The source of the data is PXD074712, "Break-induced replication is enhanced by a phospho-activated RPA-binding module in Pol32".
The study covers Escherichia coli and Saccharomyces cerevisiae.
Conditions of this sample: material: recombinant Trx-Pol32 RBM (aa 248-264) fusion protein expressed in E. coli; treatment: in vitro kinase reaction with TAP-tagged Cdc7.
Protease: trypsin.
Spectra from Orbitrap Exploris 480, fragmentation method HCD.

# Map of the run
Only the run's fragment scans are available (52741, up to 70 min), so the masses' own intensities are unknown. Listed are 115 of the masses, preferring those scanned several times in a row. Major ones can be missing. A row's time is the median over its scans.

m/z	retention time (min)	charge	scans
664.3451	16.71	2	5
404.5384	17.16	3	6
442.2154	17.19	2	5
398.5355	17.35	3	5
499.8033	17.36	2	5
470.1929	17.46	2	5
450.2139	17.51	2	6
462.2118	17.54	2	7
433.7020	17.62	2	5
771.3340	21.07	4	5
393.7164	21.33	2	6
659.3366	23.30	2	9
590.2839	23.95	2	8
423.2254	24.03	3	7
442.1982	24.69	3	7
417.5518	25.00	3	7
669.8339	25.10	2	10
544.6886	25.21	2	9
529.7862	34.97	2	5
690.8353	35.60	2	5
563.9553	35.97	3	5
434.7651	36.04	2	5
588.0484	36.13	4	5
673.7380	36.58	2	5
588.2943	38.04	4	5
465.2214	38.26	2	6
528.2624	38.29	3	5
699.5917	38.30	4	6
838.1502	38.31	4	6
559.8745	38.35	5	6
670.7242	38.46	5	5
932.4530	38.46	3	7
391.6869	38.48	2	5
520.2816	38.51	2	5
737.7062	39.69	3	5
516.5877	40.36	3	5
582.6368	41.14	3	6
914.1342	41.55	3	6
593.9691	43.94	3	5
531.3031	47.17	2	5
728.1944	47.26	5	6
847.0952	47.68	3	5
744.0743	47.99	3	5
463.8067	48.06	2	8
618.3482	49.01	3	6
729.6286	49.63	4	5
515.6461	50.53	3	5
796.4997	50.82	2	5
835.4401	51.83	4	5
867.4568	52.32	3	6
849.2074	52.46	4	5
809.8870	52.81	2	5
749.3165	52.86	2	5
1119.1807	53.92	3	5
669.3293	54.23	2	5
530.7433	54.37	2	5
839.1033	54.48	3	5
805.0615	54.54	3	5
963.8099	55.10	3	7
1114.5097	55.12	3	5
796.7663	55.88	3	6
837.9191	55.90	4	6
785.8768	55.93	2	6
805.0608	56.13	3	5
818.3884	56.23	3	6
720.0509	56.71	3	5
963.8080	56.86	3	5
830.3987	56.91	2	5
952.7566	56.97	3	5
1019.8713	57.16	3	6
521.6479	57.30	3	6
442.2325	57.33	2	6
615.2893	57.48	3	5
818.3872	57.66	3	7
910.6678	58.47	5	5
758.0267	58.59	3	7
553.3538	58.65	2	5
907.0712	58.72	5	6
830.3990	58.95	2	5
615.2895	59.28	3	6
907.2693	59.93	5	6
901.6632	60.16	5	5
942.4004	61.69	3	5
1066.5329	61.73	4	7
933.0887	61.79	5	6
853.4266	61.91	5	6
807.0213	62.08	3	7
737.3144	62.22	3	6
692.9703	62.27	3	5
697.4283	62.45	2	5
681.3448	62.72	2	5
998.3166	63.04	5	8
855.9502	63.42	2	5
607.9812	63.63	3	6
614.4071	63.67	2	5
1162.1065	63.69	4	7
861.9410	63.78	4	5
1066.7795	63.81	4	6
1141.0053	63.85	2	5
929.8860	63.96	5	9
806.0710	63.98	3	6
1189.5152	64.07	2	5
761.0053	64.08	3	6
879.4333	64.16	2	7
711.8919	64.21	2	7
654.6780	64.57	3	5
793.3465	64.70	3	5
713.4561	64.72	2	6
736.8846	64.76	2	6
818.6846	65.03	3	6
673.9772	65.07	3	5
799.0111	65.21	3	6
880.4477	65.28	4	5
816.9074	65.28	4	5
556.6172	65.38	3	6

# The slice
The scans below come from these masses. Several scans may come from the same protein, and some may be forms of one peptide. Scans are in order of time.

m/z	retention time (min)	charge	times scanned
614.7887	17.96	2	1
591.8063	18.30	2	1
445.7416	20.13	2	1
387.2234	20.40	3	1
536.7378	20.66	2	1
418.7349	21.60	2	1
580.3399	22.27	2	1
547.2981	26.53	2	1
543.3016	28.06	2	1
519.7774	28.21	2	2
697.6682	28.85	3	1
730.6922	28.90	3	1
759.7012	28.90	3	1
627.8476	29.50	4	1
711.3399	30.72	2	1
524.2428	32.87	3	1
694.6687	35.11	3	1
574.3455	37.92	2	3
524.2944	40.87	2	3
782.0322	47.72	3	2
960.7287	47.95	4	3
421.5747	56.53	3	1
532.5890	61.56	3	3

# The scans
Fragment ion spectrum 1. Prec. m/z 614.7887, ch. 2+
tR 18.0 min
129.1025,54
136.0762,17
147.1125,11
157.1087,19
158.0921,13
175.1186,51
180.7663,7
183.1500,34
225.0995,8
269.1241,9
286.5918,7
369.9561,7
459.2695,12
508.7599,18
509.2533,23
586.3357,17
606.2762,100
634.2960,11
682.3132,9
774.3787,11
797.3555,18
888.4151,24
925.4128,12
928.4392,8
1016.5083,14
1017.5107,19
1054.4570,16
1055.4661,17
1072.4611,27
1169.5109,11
Top hit: RGGFESYQER, high
Assigned peaks: 136.0762 is imm. Y, 157.1087 is y1-H2O, 158.0921 is y1-NH3, 175.1186 is y1, 606.2762 is p-NH3^2, 634.2960 is b6, 682.3132 is y5, 797.3555 is b7, 925.4128 is b8, 1054.4570 is b9, 1055.4661 is b9 M+1, 1072.4611 is y9

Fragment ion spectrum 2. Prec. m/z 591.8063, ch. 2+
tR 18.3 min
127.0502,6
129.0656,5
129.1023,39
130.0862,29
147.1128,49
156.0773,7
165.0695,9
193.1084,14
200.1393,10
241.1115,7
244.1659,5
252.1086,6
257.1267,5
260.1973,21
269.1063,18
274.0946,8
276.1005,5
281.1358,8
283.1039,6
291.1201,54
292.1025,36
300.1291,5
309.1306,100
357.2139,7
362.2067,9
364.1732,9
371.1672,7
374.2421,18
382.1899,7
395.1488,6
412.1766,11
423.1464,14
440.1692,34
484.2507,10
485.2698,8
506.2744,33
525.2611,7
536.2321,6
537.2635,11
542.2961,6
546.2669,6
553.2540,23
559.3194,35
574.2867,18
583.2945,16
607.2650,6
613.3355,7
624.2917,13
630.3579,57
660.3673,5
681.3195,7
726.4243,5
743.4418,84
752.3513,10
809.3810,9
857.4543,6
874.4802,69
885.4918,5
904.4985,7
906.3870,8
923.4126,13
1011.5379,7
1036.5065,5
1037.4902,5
Top hit: GNHMLAGQNLK, high
Assigned peaks: 129.0656 is internal AG, 129.1023 is y1-H2O, 130.0862 is y1-NH3, 147.1128 is y1, 241.1115 is internal HM-CO, 252.1086 is internal NH, 257.1267 is internal AGQ, 260.1973 is y2, 269.1063 is internal HM, 281.1358 is a3, 291.1201 is b3-H2O, 292.1025 is b3-NH3, 300.1291 is internal GQN, 309.1306 is b3, 357.2139 is y3-NH3, 371.1672 is internal AGQN, 374.2421 is y3, 382.1899 is internal HML, 412.1766 is a4, 423.1464 is b4-NH3, 440.1692 is b4, 485.2698 is y4-NH3, 506.2744 is y9^2, 525.2611 is a5, 536.2321 is b5-NH3, 542.2961 is y5-NH3, 553.2540 is b5, 559.3194 is y5, 583.2945 is p-NH3^2, 607.2650 is b6-NH3, 613.3355 is y6-NH3, 624.2917 is b6, 630.3579 is y6, 681.3195 is b7, 743.4418 is y7, 809.3810 is b8, 857.4543 is y8-NH3, 874.4802 is y8, 906.3870 is b9-NH3, 923.4126 is b9, 1011.5379 is y9, 1036.5065 is b10

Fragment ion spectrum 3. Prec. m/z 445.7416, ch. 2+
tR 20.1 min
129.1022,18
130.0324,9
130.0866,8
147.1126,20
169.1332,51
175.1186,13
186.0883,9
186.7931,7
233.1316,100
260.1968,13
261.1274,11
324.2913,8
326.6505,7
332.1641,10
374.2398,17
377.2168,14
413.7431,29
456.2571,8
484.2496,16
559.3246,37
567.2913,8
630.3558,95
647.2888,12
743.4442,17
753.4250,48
Against scan 2, this peptide measures about 292.13 Da lighter. The peaks in common include that scan's y1, y2, y3, y5, y6 and y7. Shifted by that mass: scan 2's b5 to 261.1274 (b2 here), b6 to 332.1641 (b3 here).
Top hit: M[+15.9949]LAGQNLK, high
Assigned peaks: 129.1022 is y1-H2O, 130.0866 is y1-NH3, 147.1126 is y1, 186.0883 is internal GQ, 233.1316 is a2, 260.1968 is y2, 261.1274 is b2, 332.1641 is b3, 374.2398 is y3, 413.7431 is p-CH4SO^2, 559.3246 is y5, 567.2913 is b6-CH4SO, 630.3558 is y6, 743.4442 is y7

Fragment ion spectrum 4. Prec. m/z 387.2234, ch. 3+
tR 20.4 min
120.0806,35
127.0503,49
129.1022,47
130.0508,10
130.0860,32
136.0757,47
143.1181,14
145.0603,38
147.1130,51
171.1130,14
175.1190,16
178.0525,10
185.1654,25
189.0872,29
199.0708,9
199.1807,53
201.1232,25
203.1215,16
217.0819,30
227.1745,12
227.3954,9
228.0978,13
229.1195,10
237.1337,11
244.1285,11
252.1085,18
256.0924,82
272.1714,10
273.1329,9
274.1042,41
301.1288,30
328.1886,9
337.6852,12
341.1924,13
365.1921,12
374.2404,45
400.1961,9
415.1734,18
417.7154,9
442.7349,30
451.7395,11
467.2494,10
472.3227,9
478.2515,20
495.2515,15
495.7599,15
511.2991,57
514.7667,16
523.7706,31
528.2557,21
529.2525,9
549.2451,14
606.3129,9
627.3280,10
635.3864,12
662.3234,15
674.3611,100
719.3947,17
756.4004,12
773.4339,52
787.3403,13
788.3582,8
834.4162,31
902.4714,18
Top hit: LLVDIQHGHK, high
Assigned peaks: 129.1022 is y1-H2O, 130.0860 is y1-NH3, 147.1130 is y1, 199.1807 is a2, 227.1745 is b2, 341.1924 is y3, 417.7154 is y7^2, 467.2494 is y8^2, 478.2515 is y4, 606.3129 is y5, 719.3947 is y6, 834.4162 is y7

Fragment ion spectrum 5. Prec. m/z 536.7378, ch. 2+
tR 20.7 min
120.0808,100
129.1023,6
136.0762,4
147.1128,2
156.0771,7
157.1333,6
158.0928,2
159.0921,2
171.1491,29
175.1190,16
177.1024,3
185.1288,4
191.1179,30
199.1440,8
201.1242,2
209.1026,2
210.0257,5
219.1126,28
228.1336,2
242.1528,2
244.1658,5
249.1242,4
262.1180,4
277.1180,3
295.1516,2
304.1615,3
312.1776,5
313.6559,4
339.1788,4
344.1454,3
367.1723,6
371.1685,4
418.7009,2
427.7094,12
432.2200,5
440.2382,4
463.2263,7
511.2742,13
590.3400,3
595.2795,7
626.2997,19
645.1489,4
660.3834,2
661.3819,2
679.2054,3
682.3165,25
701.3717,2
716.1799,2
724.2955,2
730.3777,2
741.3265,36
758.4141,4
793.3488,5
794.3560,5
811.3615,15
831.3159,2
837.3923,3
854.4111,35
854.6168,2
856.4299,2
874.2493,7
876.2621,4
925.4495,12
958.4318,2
Top hit: GGFESYQER, high
Assigned peaks: 120.0808 is imm. F, 136.0762 is imm. Y, 158.0928 is y1-NH3, 175.1190 is y1, 262.1180 is b3, 304.1615 is y2, 432.2200 is y3, 595.2795 is y4, 682.3165 is y5, 793.3488 is y6-H2O, 794.3560 is y6-H2O M+1, 811.3615 is y6, 958.4318 is y7

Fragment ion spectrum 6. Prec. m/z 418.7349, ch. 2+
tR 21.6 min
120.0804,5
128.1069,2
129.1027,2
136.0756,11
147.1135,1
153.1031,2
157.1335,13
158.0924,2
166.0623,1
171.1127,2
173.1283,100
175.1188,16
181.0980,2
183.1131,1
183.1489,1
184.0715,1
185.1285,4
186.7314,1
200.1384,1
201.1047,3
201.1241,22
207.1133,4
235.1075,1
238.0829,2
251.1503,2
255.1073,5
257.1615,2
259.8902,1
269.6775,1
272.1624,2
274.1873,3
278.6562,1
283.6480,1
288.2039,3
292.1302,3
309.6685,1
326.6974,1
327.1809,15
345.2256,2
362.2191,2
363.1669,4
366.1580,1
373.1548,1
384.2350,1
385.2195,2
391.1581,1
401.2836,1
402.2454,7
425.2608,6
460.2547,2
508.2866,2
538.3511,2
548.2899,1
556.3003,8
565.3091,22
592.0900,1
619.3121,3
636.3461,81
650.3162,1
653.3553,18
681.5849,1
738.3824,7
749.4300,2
Top hit: SLAYQVR, high
Assigned peaks: 136.0756 is imm. Y, 157.1335 is internal LA-CO, 158.0924 is y1-NH3, 173.1283 is a2, 175.1188 is y1, 183.1131 is b2-H2O, 185.1285 is internal LA, 201.1241 is b2, 207.1133 is internal AY-CO, 235.1075 is internal AY, 257.1615 is y2-NH3, 272.1624 is b3, 274.1873 is y2, 292.1302 is internal YQ, 363.1669 is internal AYQ, 384.2350 is y3-H2O, 385.2195 is y3-NH3, 402.2454 is y3, 565.3091 is y4, 636.3461 is y5, 749.4300 is y6

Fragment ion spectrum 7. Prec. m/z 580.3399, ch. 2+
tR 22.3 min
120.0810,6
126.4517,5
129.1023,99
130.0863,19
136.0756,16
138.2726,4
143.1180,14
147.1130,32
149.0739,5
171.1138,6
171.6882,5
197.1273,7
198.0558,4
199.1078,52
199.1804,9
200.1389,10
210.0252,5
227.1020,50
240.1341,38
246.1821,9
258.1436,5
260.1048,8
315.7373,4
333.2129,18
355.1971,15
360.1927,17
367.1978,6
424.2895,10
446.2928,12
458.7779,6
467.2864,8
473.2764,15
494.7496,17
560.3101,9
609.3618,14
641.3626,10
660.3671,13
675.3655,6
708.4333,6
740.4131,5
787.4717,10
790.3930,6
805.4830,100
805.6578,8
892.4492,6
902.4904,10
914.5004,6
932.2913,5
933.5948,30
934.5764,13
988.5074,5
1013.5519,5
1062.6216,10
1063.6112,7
Top hit: PEKPVYLSVK, high
Assigned peaks: 129.1023 is y1-H2O, 130.0863 is y1-NH3, 136.0756 is imm. Y, 147.1130 is y1, 197.1273 is internal PV, 199.1078 is a2, 227.1020 is b2, 240.1341 is internal EK-H2O, 246.1821 is y2, 258.1436 is internal EK, 333.2129 is y3, 355.1971 is b3, 360.1927 is internal PVY, 446.2928 is y4, 458.7779 is y8-NH3^2, 467.2864 is y8^2, 473.2764 is internal PVYL, 560.3101 is internal PVYLS, 609.3618 is y5, 708.4333 is y6, 787.4717 is y7-H2O, 805.4830 is y7, 914.5004 is b8, 933.5948 is y8, 1013.5519 is b9, 1062.6216 is y9

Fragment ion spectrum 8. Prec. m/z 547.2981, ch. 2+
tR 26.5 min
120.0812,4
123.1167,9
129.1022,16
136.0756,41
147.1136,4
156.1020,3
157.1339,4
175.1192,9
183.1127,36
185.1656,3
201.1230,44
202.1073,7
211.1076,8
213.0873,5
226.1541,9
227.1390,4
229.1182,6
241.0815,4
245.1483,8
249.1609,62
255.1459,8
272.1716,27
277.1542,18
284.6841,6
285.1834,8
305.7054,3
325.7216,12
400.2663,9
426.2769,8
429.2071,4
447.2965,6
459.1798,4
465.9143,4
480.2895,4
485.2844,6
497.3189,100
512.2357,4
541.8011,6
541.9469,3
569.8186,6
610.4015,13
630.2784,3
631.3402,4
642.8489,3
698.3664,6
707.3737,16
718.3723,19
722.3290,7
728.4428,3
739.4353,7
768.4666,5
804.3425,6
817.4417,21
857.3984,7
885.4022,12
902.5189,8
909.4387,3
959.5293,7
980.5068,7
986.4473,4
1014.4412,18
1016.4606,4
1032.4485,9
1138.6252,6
Top hit: LYVSENQLK, high
Assigned peaks: 129.1022 is y1-H2O, 136.0756 is imm. Y, 147.1136 is y1, 249.1609 is a2, 277.1542 is b2, 459.1798 is internal SENQ, 631.3402 is y5, 718.3723 is y6, 817.4417 is y7, 980.5068 is y8

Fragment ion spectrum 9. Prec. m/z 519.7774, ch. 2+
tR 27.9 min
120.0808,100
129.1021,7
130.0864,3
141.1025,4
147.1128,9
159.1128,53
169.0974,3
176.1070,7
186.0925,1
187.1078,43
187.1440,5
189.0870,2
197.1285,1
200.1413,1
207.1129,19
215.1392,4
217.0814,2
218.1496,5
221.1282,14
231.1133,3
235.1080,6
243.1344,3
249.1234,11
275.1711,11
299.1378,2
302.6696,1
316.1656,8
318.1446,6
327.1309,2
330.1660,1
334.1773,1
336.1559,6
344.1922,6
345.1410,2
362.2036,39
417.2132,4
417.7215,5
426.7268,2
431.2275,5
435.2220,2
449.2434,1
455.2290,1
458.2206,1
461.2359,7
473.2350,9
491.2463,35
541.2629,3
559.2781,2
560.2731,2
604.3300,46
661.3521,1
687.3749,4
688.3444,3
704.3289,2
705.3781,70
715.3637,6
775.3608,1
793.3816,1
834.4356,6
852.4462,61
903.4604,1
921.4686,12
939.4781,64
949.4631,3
Top hit: VSFTIESGAK, high
Assigned peaks: 120.0808 is imm. F, 129.1021 is y1-H2O, 130.0864 is y1-NH3, 147.1128 is y1, 159.1128 is a2, 169.0974 is b2-H2O, 187.1078 is b2, 187.1440 is internal TI-CO, 189.0870 is internal ES-CO, 197.1285 is internal TI-H2O, 200.1413 is y2-H2O, 207.1129 is internal SF-CO, 215.1392 is internal TI, 217.0814 is internal ES, 218.1496 is y2, 221.1282 is internal FT-CO, 231.1133 is internal FT-H2O, 235.1080 is internal SF, 243.1344 is internal IE, 249.1234 is internal FT, 275.1711 is y3, 302.6696 is y6^2, 316.1656 is b3-H2O, 318.1446 is internal SFT-H2O, 330.1660 is internal IES, 334.1773 is b3, 336.1559 is internal SFT, 344.1922 is y4-H2O, 345.1410 is internal ESGA, 362.2036 is y4, 417.2132 is b4-H2O, 417.7215 is y8-H2O^2, 426.7268 is y8^2, 435.2220 is b4, 461.2359 is y9-H2O^2, 473.2350 is y5-H2O, 491.2463 is y5, 604.3300 is y6, 688.3444 is y7-NH3, 705.3781 is y7, 834.4356 is y8-H2O, 852.4462 is y8, 921.4686 is y9-H2O, 939.4781 is y9

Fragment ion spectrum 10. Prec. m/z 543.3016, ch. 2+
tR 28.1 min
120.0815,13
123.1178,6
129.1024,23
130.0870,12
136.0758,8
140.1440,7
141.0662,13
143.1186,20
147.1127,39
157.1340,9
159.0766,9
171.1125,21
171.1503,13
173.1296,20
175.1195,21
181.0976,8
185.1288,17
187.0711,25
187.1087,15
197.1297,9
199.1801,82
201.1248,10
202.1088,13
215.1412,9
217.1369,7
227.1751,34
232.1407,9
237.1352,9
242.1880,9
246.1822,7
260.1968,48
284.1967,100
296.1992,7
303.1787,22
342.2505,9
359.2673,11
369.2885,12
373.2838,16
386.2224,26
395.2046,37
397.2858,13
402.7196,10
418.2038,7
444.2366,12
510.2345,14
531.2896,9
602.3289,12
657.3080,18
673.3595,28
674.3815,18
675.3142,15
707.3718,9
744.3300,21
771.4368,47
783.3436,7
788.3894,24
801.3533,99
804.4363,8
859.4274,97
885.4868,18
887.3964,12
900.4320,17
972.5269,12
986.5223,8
Top hit: IIADAAIDAGR, high
Assigned peaks: 175.1195 is y1, 199.1801 is a2, 227.1751 is b2, 232.1407 is y2, 303.1787 is y3, 418.2038 is y4, 531.2896 is y5, 602.3289 is y6, 673.3595 is y7, 788.3894 is y8, 859.4274 is y9, 972.5269 is y10

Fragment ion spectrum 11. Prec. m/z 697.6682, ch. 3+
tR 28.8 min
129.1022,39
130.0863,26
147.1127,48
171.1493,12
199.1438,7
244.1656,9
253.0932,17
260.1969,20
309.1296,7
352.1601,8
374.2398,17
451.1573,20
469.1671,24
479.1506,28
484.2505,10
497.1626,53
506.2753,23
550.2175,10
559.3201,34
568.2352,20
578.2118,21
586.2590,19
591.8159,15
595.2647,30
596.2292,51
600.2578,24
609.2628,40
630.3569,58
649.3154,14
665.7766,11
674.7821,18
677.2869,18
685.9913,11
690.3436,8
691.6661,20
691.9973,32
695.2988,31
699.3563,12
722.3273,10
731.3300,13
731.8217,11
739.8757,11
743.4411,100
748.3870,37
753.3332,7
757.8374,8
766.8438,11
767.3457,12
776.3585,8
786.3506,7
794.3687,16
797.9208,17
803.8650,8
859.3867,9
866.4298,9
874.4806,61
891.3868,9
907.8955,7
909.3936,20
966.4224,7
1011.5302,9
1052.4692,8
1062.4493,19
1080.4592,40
Compared with scan 2, this peptide measures about 908.38 Da heavier. Recurring here: scan 2's y1, y2, y3, y5, y6, y7, y8 and y9^2.
Top hit: EDDHVVVDGNHMLAGQNLK, high
Assigned peaks: 129.1022 is y1-H2O, 130.0863 is y1-NH3, 147.1127 is y1, 171.1493 is internal VV-CO, 199.1438 is internal VV, 253.0932 is internal DH, 260.1969 is y2, 309.1296 is internal GNH, 352.1601 is internal DHV, 374.2398 is y3, 469.1671 is a4, 479.1506 is b4-H2O, 497.1626 is b4, 506.2753 is y9^2, 559.3201 is y5, 568.2352 is a5, 596.2292 is b5, 600.2578 is b11-H2O^2, 609.2628 is b11^2, 630.3569 is y6, 649.3154 is y12^2, 665.7766 is b12-H2O^2, 674.7821 is b12^2, 677.2869 is b6-H2O, 690.3436 is y13-NH3^2, 691.6661 is p-H2O^3, 691.9973 is p-NH3^3, 695.2988 is b6, 731.3300 is b13^2, 739.8757 is y14-NH3^2, 743.4411 is y7, 748.3870 is y14^2, 757.8374 is b14-H2O^2, 766.8438 is b14^2, 767.3457 is b14^2 M+1, 776.3585 is b7-H2O, 786.3506 is b15-H2O^2, 794.3687 is b7, 797.9208 is y15^2, 859.3867 is b16^2, 874.4806 is y8, 891.3868 is b8-H2O, 907.8955 is b17-NH3^2, 909.3936 is b8, 966.4224 is b9, 1052.4692 is a10, 1062.4493 is b10-H2O, 1080.4592 is b10

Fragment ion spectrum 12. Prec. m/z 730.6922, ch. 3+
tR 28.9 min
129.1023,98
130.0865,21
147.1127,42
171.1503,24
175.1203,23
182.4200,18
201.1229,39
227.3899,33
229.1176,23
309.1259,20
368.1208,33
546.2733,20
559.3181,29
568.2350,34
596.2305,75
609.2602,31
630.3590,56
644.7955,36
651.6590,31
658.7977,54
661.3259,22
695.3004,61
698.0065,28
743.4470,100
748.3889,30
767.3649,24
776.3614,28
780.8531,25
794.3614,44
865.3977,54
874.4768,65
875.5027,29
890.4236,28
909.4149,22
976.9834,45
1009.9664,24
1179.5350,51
Against scan 11, the neutral mass is about 99.07 Da heavier. The peaks in common include that scan's y1, y5, y6, y7, y8 and y14^2. Moved by the same mass, divided by the ion's charge: scan 11's b4 to 596.2305 (b5 here), b5 to 695.3004 (b6 here), b6 to 794.3614 (b7 here), b10 to 1179.5350 (b11 here), b11^2 to 658.7977 (b12^2 here).
Top hit: VEDDHVVVDGNHMLAGQNLK, high
Assigned peaks: 129.1023 is y1-H2O, 130.0865 is y1-NH3, 147.1127 is y1, 201.1229 is a2, 229.1176 is b2, 368.1208 is internal DDH, 559.3181 is y5, 568.2350 is a5, 596.2305 is b5, 630.3590 is y6, 658.7977 is b12^2, 695.3004 is b6, 743.4470 is y7, 748.3889 is y14^2, 776.3614 is b7-H2O, 780.8531 is b14^2, 794.3614 is b7, 874.4768 is y8, 1179.5350 is b11

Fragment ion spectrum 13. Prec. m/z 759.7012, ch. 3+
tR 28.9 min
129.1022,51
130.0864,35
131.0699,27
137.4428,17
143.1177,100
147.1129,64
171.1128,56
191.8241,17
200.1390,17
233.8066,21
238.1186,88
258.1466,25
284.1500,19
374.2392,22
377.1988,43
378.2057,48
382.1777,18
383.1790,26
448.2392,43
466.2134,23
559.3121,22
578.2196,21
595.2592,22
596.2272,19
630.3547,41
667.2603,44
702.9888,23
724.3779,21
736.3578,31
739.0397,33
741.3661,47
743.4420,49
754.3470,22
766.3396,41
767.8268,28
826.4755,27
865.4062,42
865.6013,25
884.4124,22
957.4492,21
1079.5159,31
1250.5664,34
Against scan 3, the neutral mass is about 1386.61 Da heavier. Shared peaks include scan 3's y1, y3, y5, y6 and y7.
Top hit: AVEDDHVVVDGNHM[+15.9949]LAGQNLK, high
Assigned peaks: 129.1022 is y1-H2O, 130.0864 is y1-NH3, 143.1177 is a2, 147.1129 is y1, 171.1128 is b2, 374.2392 is y3, 559.3121 is y5, 630.3547 is y6, 667.2603 is b6, 743.4420 is y7, 766.3396 is b7, 767.8268 is b14^2, 826.4755 is y8-CH4SO, 865.4062 is b8, 1079.5159 is b10, 1250.5664 is b12

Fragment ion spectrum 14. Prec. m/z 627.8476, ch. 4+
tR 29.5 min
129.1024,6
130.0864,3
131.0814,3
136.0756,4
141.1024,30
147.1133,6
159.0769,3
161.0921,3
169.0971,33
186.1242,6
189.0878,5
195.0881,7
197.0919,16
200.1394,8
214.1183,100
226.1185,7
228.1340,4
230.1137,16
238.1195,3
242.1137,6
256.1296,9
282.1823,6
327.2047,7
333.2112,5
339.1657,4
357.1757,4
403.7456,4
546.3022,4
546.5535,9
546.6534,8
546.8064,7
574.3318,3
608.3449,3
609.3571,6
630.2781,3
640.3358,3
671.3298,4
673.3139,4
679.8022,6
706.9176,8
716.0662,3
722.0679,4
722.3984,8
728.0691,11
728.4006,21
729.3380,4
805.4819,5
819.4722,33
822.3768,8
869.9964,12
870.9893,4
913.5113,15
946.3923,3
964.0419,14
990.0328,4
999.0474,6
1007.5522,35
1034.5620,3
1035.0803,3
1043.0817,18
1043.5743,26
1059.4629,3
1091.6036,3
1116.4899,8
Against scan 7, the neutral mass is about 1348.70 Da heavier. The peaks in common include that scan's y1, y3, y5 and y7.
Top hit: VNLPASTSTPQPRPEKPVYLSVK, fairly high
Assigned peaks: 129.1024 is y1-H2O, 130.0864 is y1-NH3, 131.0814 is internal AS-CO, 136.0756 is imm. Y, 141.1024 is internal PA-CO, 147.1133 is y1, 159.0769 is internal AS, 161.0921 is internal ST-CO, 169.0971 is internal PA, 186.1242 is a2, 189.0878 is internal ST, 197.0919 is b2-NH3, 200.1394 is internal NL-CO, 214.1183 is b2, 226.1185 is internal PQ, 228.1340 is internal NL, 238.1195 is internal PAS-H2O, 256.1296 is internal PAS, 282.1823 is internal LPA, 327.2047 is b3, 333.2112 is y3, 357.1757 is internal PAST, 546.3022 is y20^4, 546.5535 is y20^4 M+1, 546.6534 is y14^3, 546.8064 is y20^4 M+2, 609.3571 is y5, 706.9176 is y12^2, 728.0691 is y20^3, 728.4006 is y20^3 M+1, 805.4819 is y7, 819.4722 is y14^2, 869.9964 is y15^2, 913.5113 is y16^2, 964.0419 is y17^2, 999.0474 is y18-NH3^2, 1007.5522 is y18^2, 1034.5620 is y19-NH3^2, 1043.0817 is y19^2, 1043.5743 is y19^2 M+1, 1091.6036 is y20^2

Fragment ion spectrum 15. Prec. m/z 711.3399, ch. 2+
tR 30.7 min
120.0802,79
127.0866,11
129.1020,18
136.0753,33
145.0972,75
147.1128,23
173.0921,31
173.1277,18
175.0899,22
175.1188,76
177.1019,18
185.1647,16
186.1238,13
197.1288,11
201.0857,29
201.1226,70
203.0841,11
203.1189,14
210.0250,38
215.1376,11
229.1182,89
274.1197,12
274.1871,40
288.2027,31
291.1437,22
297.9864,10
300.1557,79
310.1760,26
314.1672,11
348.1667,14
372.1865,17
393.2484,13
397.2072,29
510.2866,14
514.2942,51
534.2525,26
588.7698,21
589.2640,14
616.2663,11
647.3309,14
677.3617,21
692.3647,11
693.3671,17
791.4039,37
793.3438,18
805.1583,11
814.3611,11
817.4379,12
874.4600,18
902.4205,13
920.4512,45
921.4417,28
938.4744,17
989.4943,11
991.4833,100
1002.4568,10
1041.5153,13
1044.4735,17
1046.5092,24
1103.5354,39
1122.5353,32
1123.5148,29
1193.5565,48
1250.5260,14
Top hit: VEAMAENYPEIR, high
Assigned peaks: 136.0753 is imm. Y, 173.0921 is internal EA-CO, 175.0899 is internal AM-CO, 175.1188 is y1, 201.0857 is internal EA, 201.1226 is a2, 203.0841 is internal AM, 229.1182 is b2, 274.1197 is internal AMA, 288.2027 is y2, 300.1557 is b3, 514.2942 is y4, 588.7698 is y10-NH3^2, 677.3617 is y5, 791.4039 is y6, 920.4512 is y7, 991.4833 is y8, 1193.5565 is y10

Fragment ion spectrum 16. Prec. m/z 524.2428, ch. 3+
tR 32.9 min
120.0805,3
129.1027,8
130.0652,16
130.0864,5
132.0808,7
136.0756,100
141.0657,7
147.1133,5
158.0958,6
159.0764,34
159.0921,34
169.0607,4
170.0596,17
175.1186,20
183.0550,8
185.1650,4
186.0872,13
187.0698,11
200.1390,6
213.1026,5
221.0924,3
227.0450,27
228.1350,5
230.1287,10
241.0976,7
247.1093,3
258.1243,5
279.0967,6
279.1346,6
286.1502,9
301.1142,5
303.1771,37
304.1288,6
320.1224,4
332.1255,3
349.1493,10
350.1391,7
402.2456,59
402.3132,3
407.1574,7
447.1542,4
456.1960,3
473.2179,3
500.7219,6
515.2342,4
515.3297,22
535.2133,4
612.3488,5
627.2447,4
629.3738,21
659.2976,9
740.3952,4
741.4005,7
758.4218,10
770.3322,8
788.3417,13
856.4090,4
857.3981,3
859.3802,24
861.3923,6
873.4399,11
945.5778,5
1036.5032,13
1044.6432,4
Top hit: DAYGQYDENLVQR, high
Assigned peaks: 136.0756 is imm. Y, 159.0764 is a2, 169.0607 is b2-H2O, 175.1186 is y1, 186.0872 is internal GQ, 187.0698 is b2, 200.1390 is internal NL-CO, 221.0924 is internal YG, 228.1350 is internal NL, 279.0967 is internal YD, 286.1502 is y2-NH3, 303.1771 is y2, 332.1255 is b3-H2O, 349.1493 is internal YGQ, 350.1391 is b3, 402.2456 is y3, 407.1574 is b4, 515.3297 is y4, 535.2133 is b5, 612.3488 is y5-NH3, 629.3738 is y5, 758.4218 is y6, 856.4090 is y7-NH3, 873.4399 is y7, 1036.5032 is y8

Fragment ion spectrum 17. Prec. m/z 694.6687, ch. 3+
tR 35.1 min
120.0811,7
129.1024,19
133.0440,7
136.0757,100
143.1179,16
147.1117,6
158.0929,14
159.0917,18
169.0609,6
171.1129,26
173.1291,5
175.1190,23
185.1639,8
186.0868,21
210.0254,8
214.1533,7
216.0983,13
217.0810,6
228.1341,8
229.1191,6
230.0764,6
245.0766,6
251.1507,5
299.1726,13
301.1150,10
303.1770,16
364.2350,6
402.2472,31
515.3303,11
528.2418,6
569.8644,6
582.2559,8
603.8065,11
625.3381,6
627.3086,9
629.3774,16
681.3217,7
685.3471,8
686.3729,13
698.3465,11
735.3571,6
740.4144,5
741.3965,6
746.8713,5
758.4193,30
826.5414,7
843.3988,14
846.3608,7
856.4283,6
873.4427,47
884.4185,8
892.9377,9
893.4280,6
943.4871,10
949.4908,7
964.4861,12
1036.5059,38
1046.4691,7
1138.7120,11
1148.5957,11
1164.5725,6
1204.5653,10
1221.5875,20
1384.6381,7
Relative to scan 16, this peptide measures about 511.28 Da heavier. The peaks in common include scan 16's y1, y2, y3, y4, y5, y6, y7 and y8. Shifted by that mass: that scan's b2 to 698.3465 (b8 here).
Top hit: VAVGANDAYGQYDENLVQR, high
Assigned peaks: 136.0757 is imm. Y, 143.1179 is a2, 158.0929 is y1-NH3, 171.1129 is b2, 175.1190 is y1, 186.0868 is internal AN, 217.0810 is internal DE-CO, 228.1341 is internal NL, 230.0764 is internal ND, 245.0766 is internal DE, 299.1726 is internal AVGA, 301.1150 is internal AND, 303.1770 is y2, 402.2472 is y3, 515.3303 is y4, 627.3086 is b7, 629.3774 is y5, 681.3217 is b8-NH3, 698.3465 is b8, 741.3965 is y6-NH3, 758.4193 is y6, 843.3988 is b9-H2O, 873.4427 is y7, 1036.5059 is y8, 1164.5725 is y9, 1204.5653 is y10-NH3, 1221.5875 is y10, 1384.6381 is y11

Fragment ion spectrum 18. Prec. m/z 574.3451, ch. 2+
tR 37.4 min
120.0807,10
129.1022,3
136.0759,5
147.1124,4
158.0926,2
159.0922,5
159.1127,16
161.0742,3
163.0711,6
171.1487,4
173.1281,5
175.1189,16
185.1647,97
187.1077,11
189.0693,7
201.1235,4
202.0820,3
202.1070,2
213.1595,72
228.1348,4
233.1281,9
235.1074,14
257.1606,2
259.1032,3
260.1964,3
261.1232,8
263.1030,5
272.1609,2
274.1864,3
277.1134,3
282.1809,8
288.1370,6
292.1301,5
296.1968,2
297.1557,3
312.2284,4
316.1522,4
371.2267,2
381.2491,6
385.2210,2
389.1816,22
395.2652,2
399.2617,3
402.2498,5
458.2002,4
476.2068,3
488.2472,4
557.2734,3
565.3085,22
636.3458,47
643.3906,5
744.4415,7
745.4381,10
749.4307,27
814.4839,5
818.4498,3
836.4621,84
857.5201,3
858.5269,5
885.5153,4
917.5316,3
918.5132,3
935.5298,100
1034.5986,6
Relative to scan 6, this peptide measures about 311.22 Da heavier. Recurring here: that scan's y1, y2, y3, y4, y5 and y6.
Top hit: LVVSLAYQVR, high
Assigned peaks: 136.0759 is imm. Y, 158.0926 is y1-NH3, 159.1127 is internal VS-CO, 173.1281 is internal SL-CO, 175.1189 is y1, 185.1647 is a2, 187.1077 is internal VS, 201.1235 is internal SL, 213.1595 is b2, 228.1348 is internal QV, 235.1074 is internal AY, 257.1606 is y2-NH3, 272.1609 is internal SLA, 274.1864 is y2, 292.1301 is internal YQ, 312.2284 is b3, 371.2267 is internal VSLA, 381.2491 is b4-H2O, 385.2210 is y3-NH3, 399.2617 is b4, 402.2498 is y3, 565.3085 is y4, 636.3458 is y5, 749.4307 is y6, 818.4498 is y7-H2O, 836.4621 is y7, 935.5298 is y8, 1034.5986 is y9

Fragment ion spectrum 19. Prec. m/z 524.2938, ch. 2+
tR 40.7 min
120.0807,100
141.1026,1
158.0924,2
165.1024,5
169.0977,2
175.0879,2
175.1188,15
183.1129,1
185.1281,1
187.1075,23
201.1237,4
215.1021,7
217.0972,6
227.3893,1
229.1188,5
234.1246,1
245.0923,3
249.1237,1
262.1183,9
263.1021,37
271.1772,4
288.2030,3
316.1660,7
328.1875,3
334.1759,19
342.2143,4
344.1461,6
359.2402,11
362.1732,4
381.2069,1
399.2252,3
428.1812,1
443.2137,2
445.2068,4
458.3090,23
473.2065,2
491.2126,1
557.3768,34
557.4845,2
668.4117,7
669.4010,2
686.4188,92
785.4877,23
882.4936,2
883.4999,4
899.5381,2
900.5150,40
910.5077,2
Top hit: FN[+0.9840]VEVVAIR, high
Assigned peaks: 120.0807 is imm. F, 158.0924 is y1-NH3, 175.1188 is y1, 185.1281 is internal AI, 187.1075 is internal N[+0.9840]V-CO, 201.1237 is internal VE-CO, 215.1021 is internal N[+0.9840]V, 229.1188 is internal VE, 245.0923 is b2-H2O, 263.1021 is b2, 271.1772 is y2-NH3, 288.2030 is y2, 328.1875 is internal VEV, 334.1759 is a3, 342.2143 is y3-NH3, 344.1461 is internal N[+0.9840]VE, 359.2402 is y3, 362.1732 is b3, 399.2252 is internal EVVA, 443.2137 is internal N[+0.9840]VEV, 458.3090 is y4, 473.2065 is b4-H2O, 491.2126 is b4, 557.3768 is y5, 668.4117 is y6-H2O, 686.4188 is y6, 785.4877 is y7, 900.5150 is y8

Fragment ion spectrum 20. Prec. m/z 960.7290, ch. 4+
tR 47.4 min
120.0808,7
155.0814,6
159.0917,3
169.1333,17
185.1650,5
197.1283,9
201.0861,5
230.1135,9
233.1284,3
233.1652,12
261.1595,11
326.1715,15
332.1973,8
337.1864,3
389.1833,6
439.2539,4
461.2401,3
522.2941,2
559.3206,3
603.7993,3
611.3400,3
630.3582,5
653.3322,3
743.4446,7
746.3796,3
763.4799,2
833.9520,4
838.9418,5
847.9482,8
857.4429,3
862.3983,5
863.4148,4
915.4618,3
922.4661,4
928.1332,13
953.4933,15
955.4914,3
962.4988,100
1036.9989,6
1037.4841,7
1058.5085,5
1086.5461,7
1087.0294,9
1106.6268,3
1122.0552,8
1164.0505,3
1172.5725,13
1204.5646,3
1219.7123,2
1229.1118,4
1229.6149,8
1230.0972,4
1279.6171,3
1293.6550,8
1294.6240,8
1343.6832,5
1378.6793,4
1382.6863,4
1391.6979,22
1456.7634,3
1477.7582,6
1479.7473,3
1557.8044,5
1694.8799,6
Relative to scan 12, the neutral mass is about 1649.83 Da heavier. Shared peaks include scan 12's y5, y6 and y7.
Top hit: FLAETDQGPVPVEITAVEDDHVVVD[-18.0106]GNHMLAGQNLK, medium
Assigned peaks: 120.0808 is imm. F, 233.1652 is a2, 261.1595 is b2, 326.1715 is internal PVE, 332.1973 is b3, 439.2539 is internal PVEI, 461.2401 is b4, 522.2941 is internal PVPVE, 559.3206 is y5, 611.3400 is internal PVEITA, 630.3582 is y6, 743.4446 is y7, 857.4429 is y16^2, 862.3983 is b8, 928.1332 is y26^3, 1036.9989 is y19^2, 1058.5085 is b10, 1086.5461 is y20^2, 1122.0552 is y21^2, 1164.0505 is y22-NH3^2, 1172.5725 is y22^2, 1229.1118 is y23^2, 1229.6149 is y23^2 M+1, 1279.6171 is y12, 1293.6550 is y24^2, 1378.6793 is y13, 1382.6863 is y26-H2O^2, 1391.6979 is y26^2, 1477.7582 is y14, 1479.7473 is b14-NH3

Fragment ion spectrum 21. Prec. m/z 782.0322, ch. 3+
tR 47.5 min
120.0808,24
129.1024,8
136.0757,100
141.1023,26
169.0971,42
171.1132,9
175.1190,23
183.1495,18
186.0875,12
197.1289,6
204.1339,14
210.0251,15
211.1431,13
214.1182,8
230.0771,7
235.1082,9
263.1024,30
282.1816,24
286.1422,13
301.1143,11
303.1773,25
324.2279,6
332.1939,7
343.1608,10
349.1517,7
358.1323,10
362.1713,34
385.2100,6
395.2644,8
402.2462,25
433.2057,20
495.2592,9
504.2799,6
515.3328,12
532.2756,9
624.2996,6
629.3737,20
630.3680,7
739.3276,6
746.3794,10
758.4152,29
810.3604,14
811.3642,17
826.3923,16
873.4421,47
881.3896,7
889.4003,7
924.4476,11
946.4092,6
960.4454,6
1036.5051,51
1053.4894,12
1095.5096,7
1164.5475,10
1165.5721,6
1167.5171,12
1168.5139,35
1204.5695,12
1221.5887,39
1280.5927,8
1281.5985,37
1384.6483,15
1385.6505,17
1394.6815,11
Relative to scan 17, the neutral mass is about 262.09 Da heavier. Recurring here: scan 17's y3, y4, y5, y6, y7, y8, y10 and y11. Shifted by that mass: that scan's b2 to 433.2057 (b4 here), b7 to 889.4003 (b9 here), b8 to 960.4454 (b10 here).
Top hit: FDVAVGANDAYGQYDENLVQR, high
Assigned peaks: 120.0808 is imm. F, 136.0757 is imm. Y, 171.1132 is internal VA, 175.1190 is y1, 186.0875 is internal AN, 230.0771 is internal ND, 235.1082 is a2, 263.1024 is b2, 286.1422 is internal DVA, 301.1143 is internal AND, 303.1773 is y2, 349.1517 is internal YGQ, 362.1713 is b3, 385.2100 is internal DVAV, 402.2462 is y3, 433.2057 is b4, 504.2799 is a5, 515.3328 is y4, 532.2756 is b5, 629.3737 is y5, 758.4152 is y6, 873.4421 is y7, 889.4003 is b9, 960.4454 is b10, 1036.5051 is y8, 1204.5695 is y10-NH3, 1221.5887 is y10, 1384.6483 is y11, 1385.6505 is y11 M+1

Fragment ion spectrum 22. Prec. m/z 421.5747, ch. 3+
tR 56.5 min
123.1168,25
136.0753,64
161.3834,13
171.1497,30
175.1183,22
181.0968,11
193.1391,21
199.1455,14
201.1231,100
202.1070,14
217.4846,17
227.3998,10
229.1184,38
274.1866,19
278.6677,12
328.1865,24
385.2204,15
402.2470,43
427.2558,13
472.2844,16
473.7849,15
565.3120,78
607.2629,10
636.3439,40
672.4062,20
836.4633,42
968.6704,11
Relative to scan 18, this peptide measures about 115.03 Da heavier. Shared peaks include scan 18's y1, y2, y3, y4, y5 and y7. Moved by the same mass: that scan's b2 to 328.1865 (b3 here), b3 to 427.2558 (b4 here).
Top hit: DLVVSLAYQVR, high
Assigned peaks: 136.0753 is imm. Y, 171.1497 is internal VV-CO, 175.1183 is y1, 199.1455 is internal VV, 201.1231 is a2, 229.1184 is b2, 274.1866 is y2, 328.1865 is b3, 385.2204 is y3-NH3, 402.2470 is y3, 427.2558 is b4, 565.3120 is y4, 636.3439 is y5, 836.4633 is y7

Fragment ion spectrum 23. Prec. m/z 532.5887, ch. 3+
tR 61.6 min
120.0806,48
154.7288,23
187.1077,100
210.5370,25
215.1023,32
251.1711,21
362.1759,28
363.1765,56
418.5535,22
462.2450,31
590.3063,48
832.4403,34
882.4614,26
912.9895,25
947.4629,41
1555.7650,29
Top hit: DVFMGVDELQVGMR, high
Assigned peaks: 120.0806 is imm. F, 187.1077 is a2, 215.1023 is b2, 362.1759 is b3, 363.1765 is y3, 462.2450 is y4, 590.3063 is y5, 832.4403 is y7, 947.4629 is y8

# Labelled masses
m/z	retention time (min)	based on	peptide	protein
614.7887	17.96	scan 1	RGGFESYQER	katE
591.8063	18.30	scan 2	GNHMLAGQNLK	slyD
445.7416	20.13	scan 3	M[+15.9949]LAGQNLK	slyD
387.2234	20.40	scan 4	LLVDIQHGHK	rlmI
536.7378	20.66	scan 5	GGFESYQER	katE
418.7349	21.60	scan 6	SLAYQVR	slyD
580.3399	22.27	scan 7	PEKPVYLSVK	exbD
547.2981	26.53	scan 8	LYVSENQLK	dnaN
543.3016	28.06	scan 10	IIADAAIDAGR	rlmI
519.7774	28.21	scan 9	VSFTIESGAK	cspA
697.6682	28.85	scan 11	EDDHVVVDGNHMLAGQNLK	slyD
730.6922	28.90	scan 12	VEDDHVVVDGNHMLAGQNLK	slyD
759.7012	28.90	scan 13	AVEDDHVVVDGNHM[+15.9949]LAGQNLK	slyD
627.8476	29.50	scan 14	VNLPASTSTPQPRPEKPVYLSVK	exbD
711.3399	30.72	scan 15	VEAMAENYPEIR	dmlA
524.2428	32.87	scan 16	DAYGQYDENLVQR	slyD
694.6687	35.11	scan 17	VAVGANDAYGQYDENLVQR	slyD
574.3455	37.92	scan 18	LVVSLAYQVR	slyD
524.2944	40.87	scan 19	FN[+0.9840]VEVVAIR	slyD
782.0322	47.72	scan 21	FDVAVGANDAYGQYDENLVQR	slyD
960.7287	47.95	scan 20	FLAETDQGPVPVEITAVEDDHVVVD[-18.0106]GNHMLAGQNLK (uncertain)	slyD, if the peptide is right
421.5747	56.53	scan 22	DLVVSLAYQVR	slyD
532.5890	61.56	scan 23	DVFMGVDELQVGMR	slyD

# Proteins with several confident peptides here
- Scans 1 and 5: 2 peptides of Catalase HPII (katE, P21179). These scans cover residues 479-488 of its 753 residues.
- Scans 2, 3, 6, 11, 12, 13, 16, 17, 18, 19, 21, 22 and 23: 13 peptides of FKBP-type peptidyl-prolyl cis-trans isomerase SlyD (slyD, P0A9L1). These scans cover residues 6-16, 58-78, 82-95 and 111-140 of its 196 residues. Scan 20 may belong here too.
- Scans 4 and 10: 2 peptides of Ribosomal RNA large subunit methyltransferase I (rlmI, P75876). These scans cover residues 192-201 and 352-362 of its 396 residues.
- Scans 7 and 14: 2 peptides of Biopolymer transport protein ExbD (exbD, P0ABV4). These scans cover residues 47-69 of its 141 residues.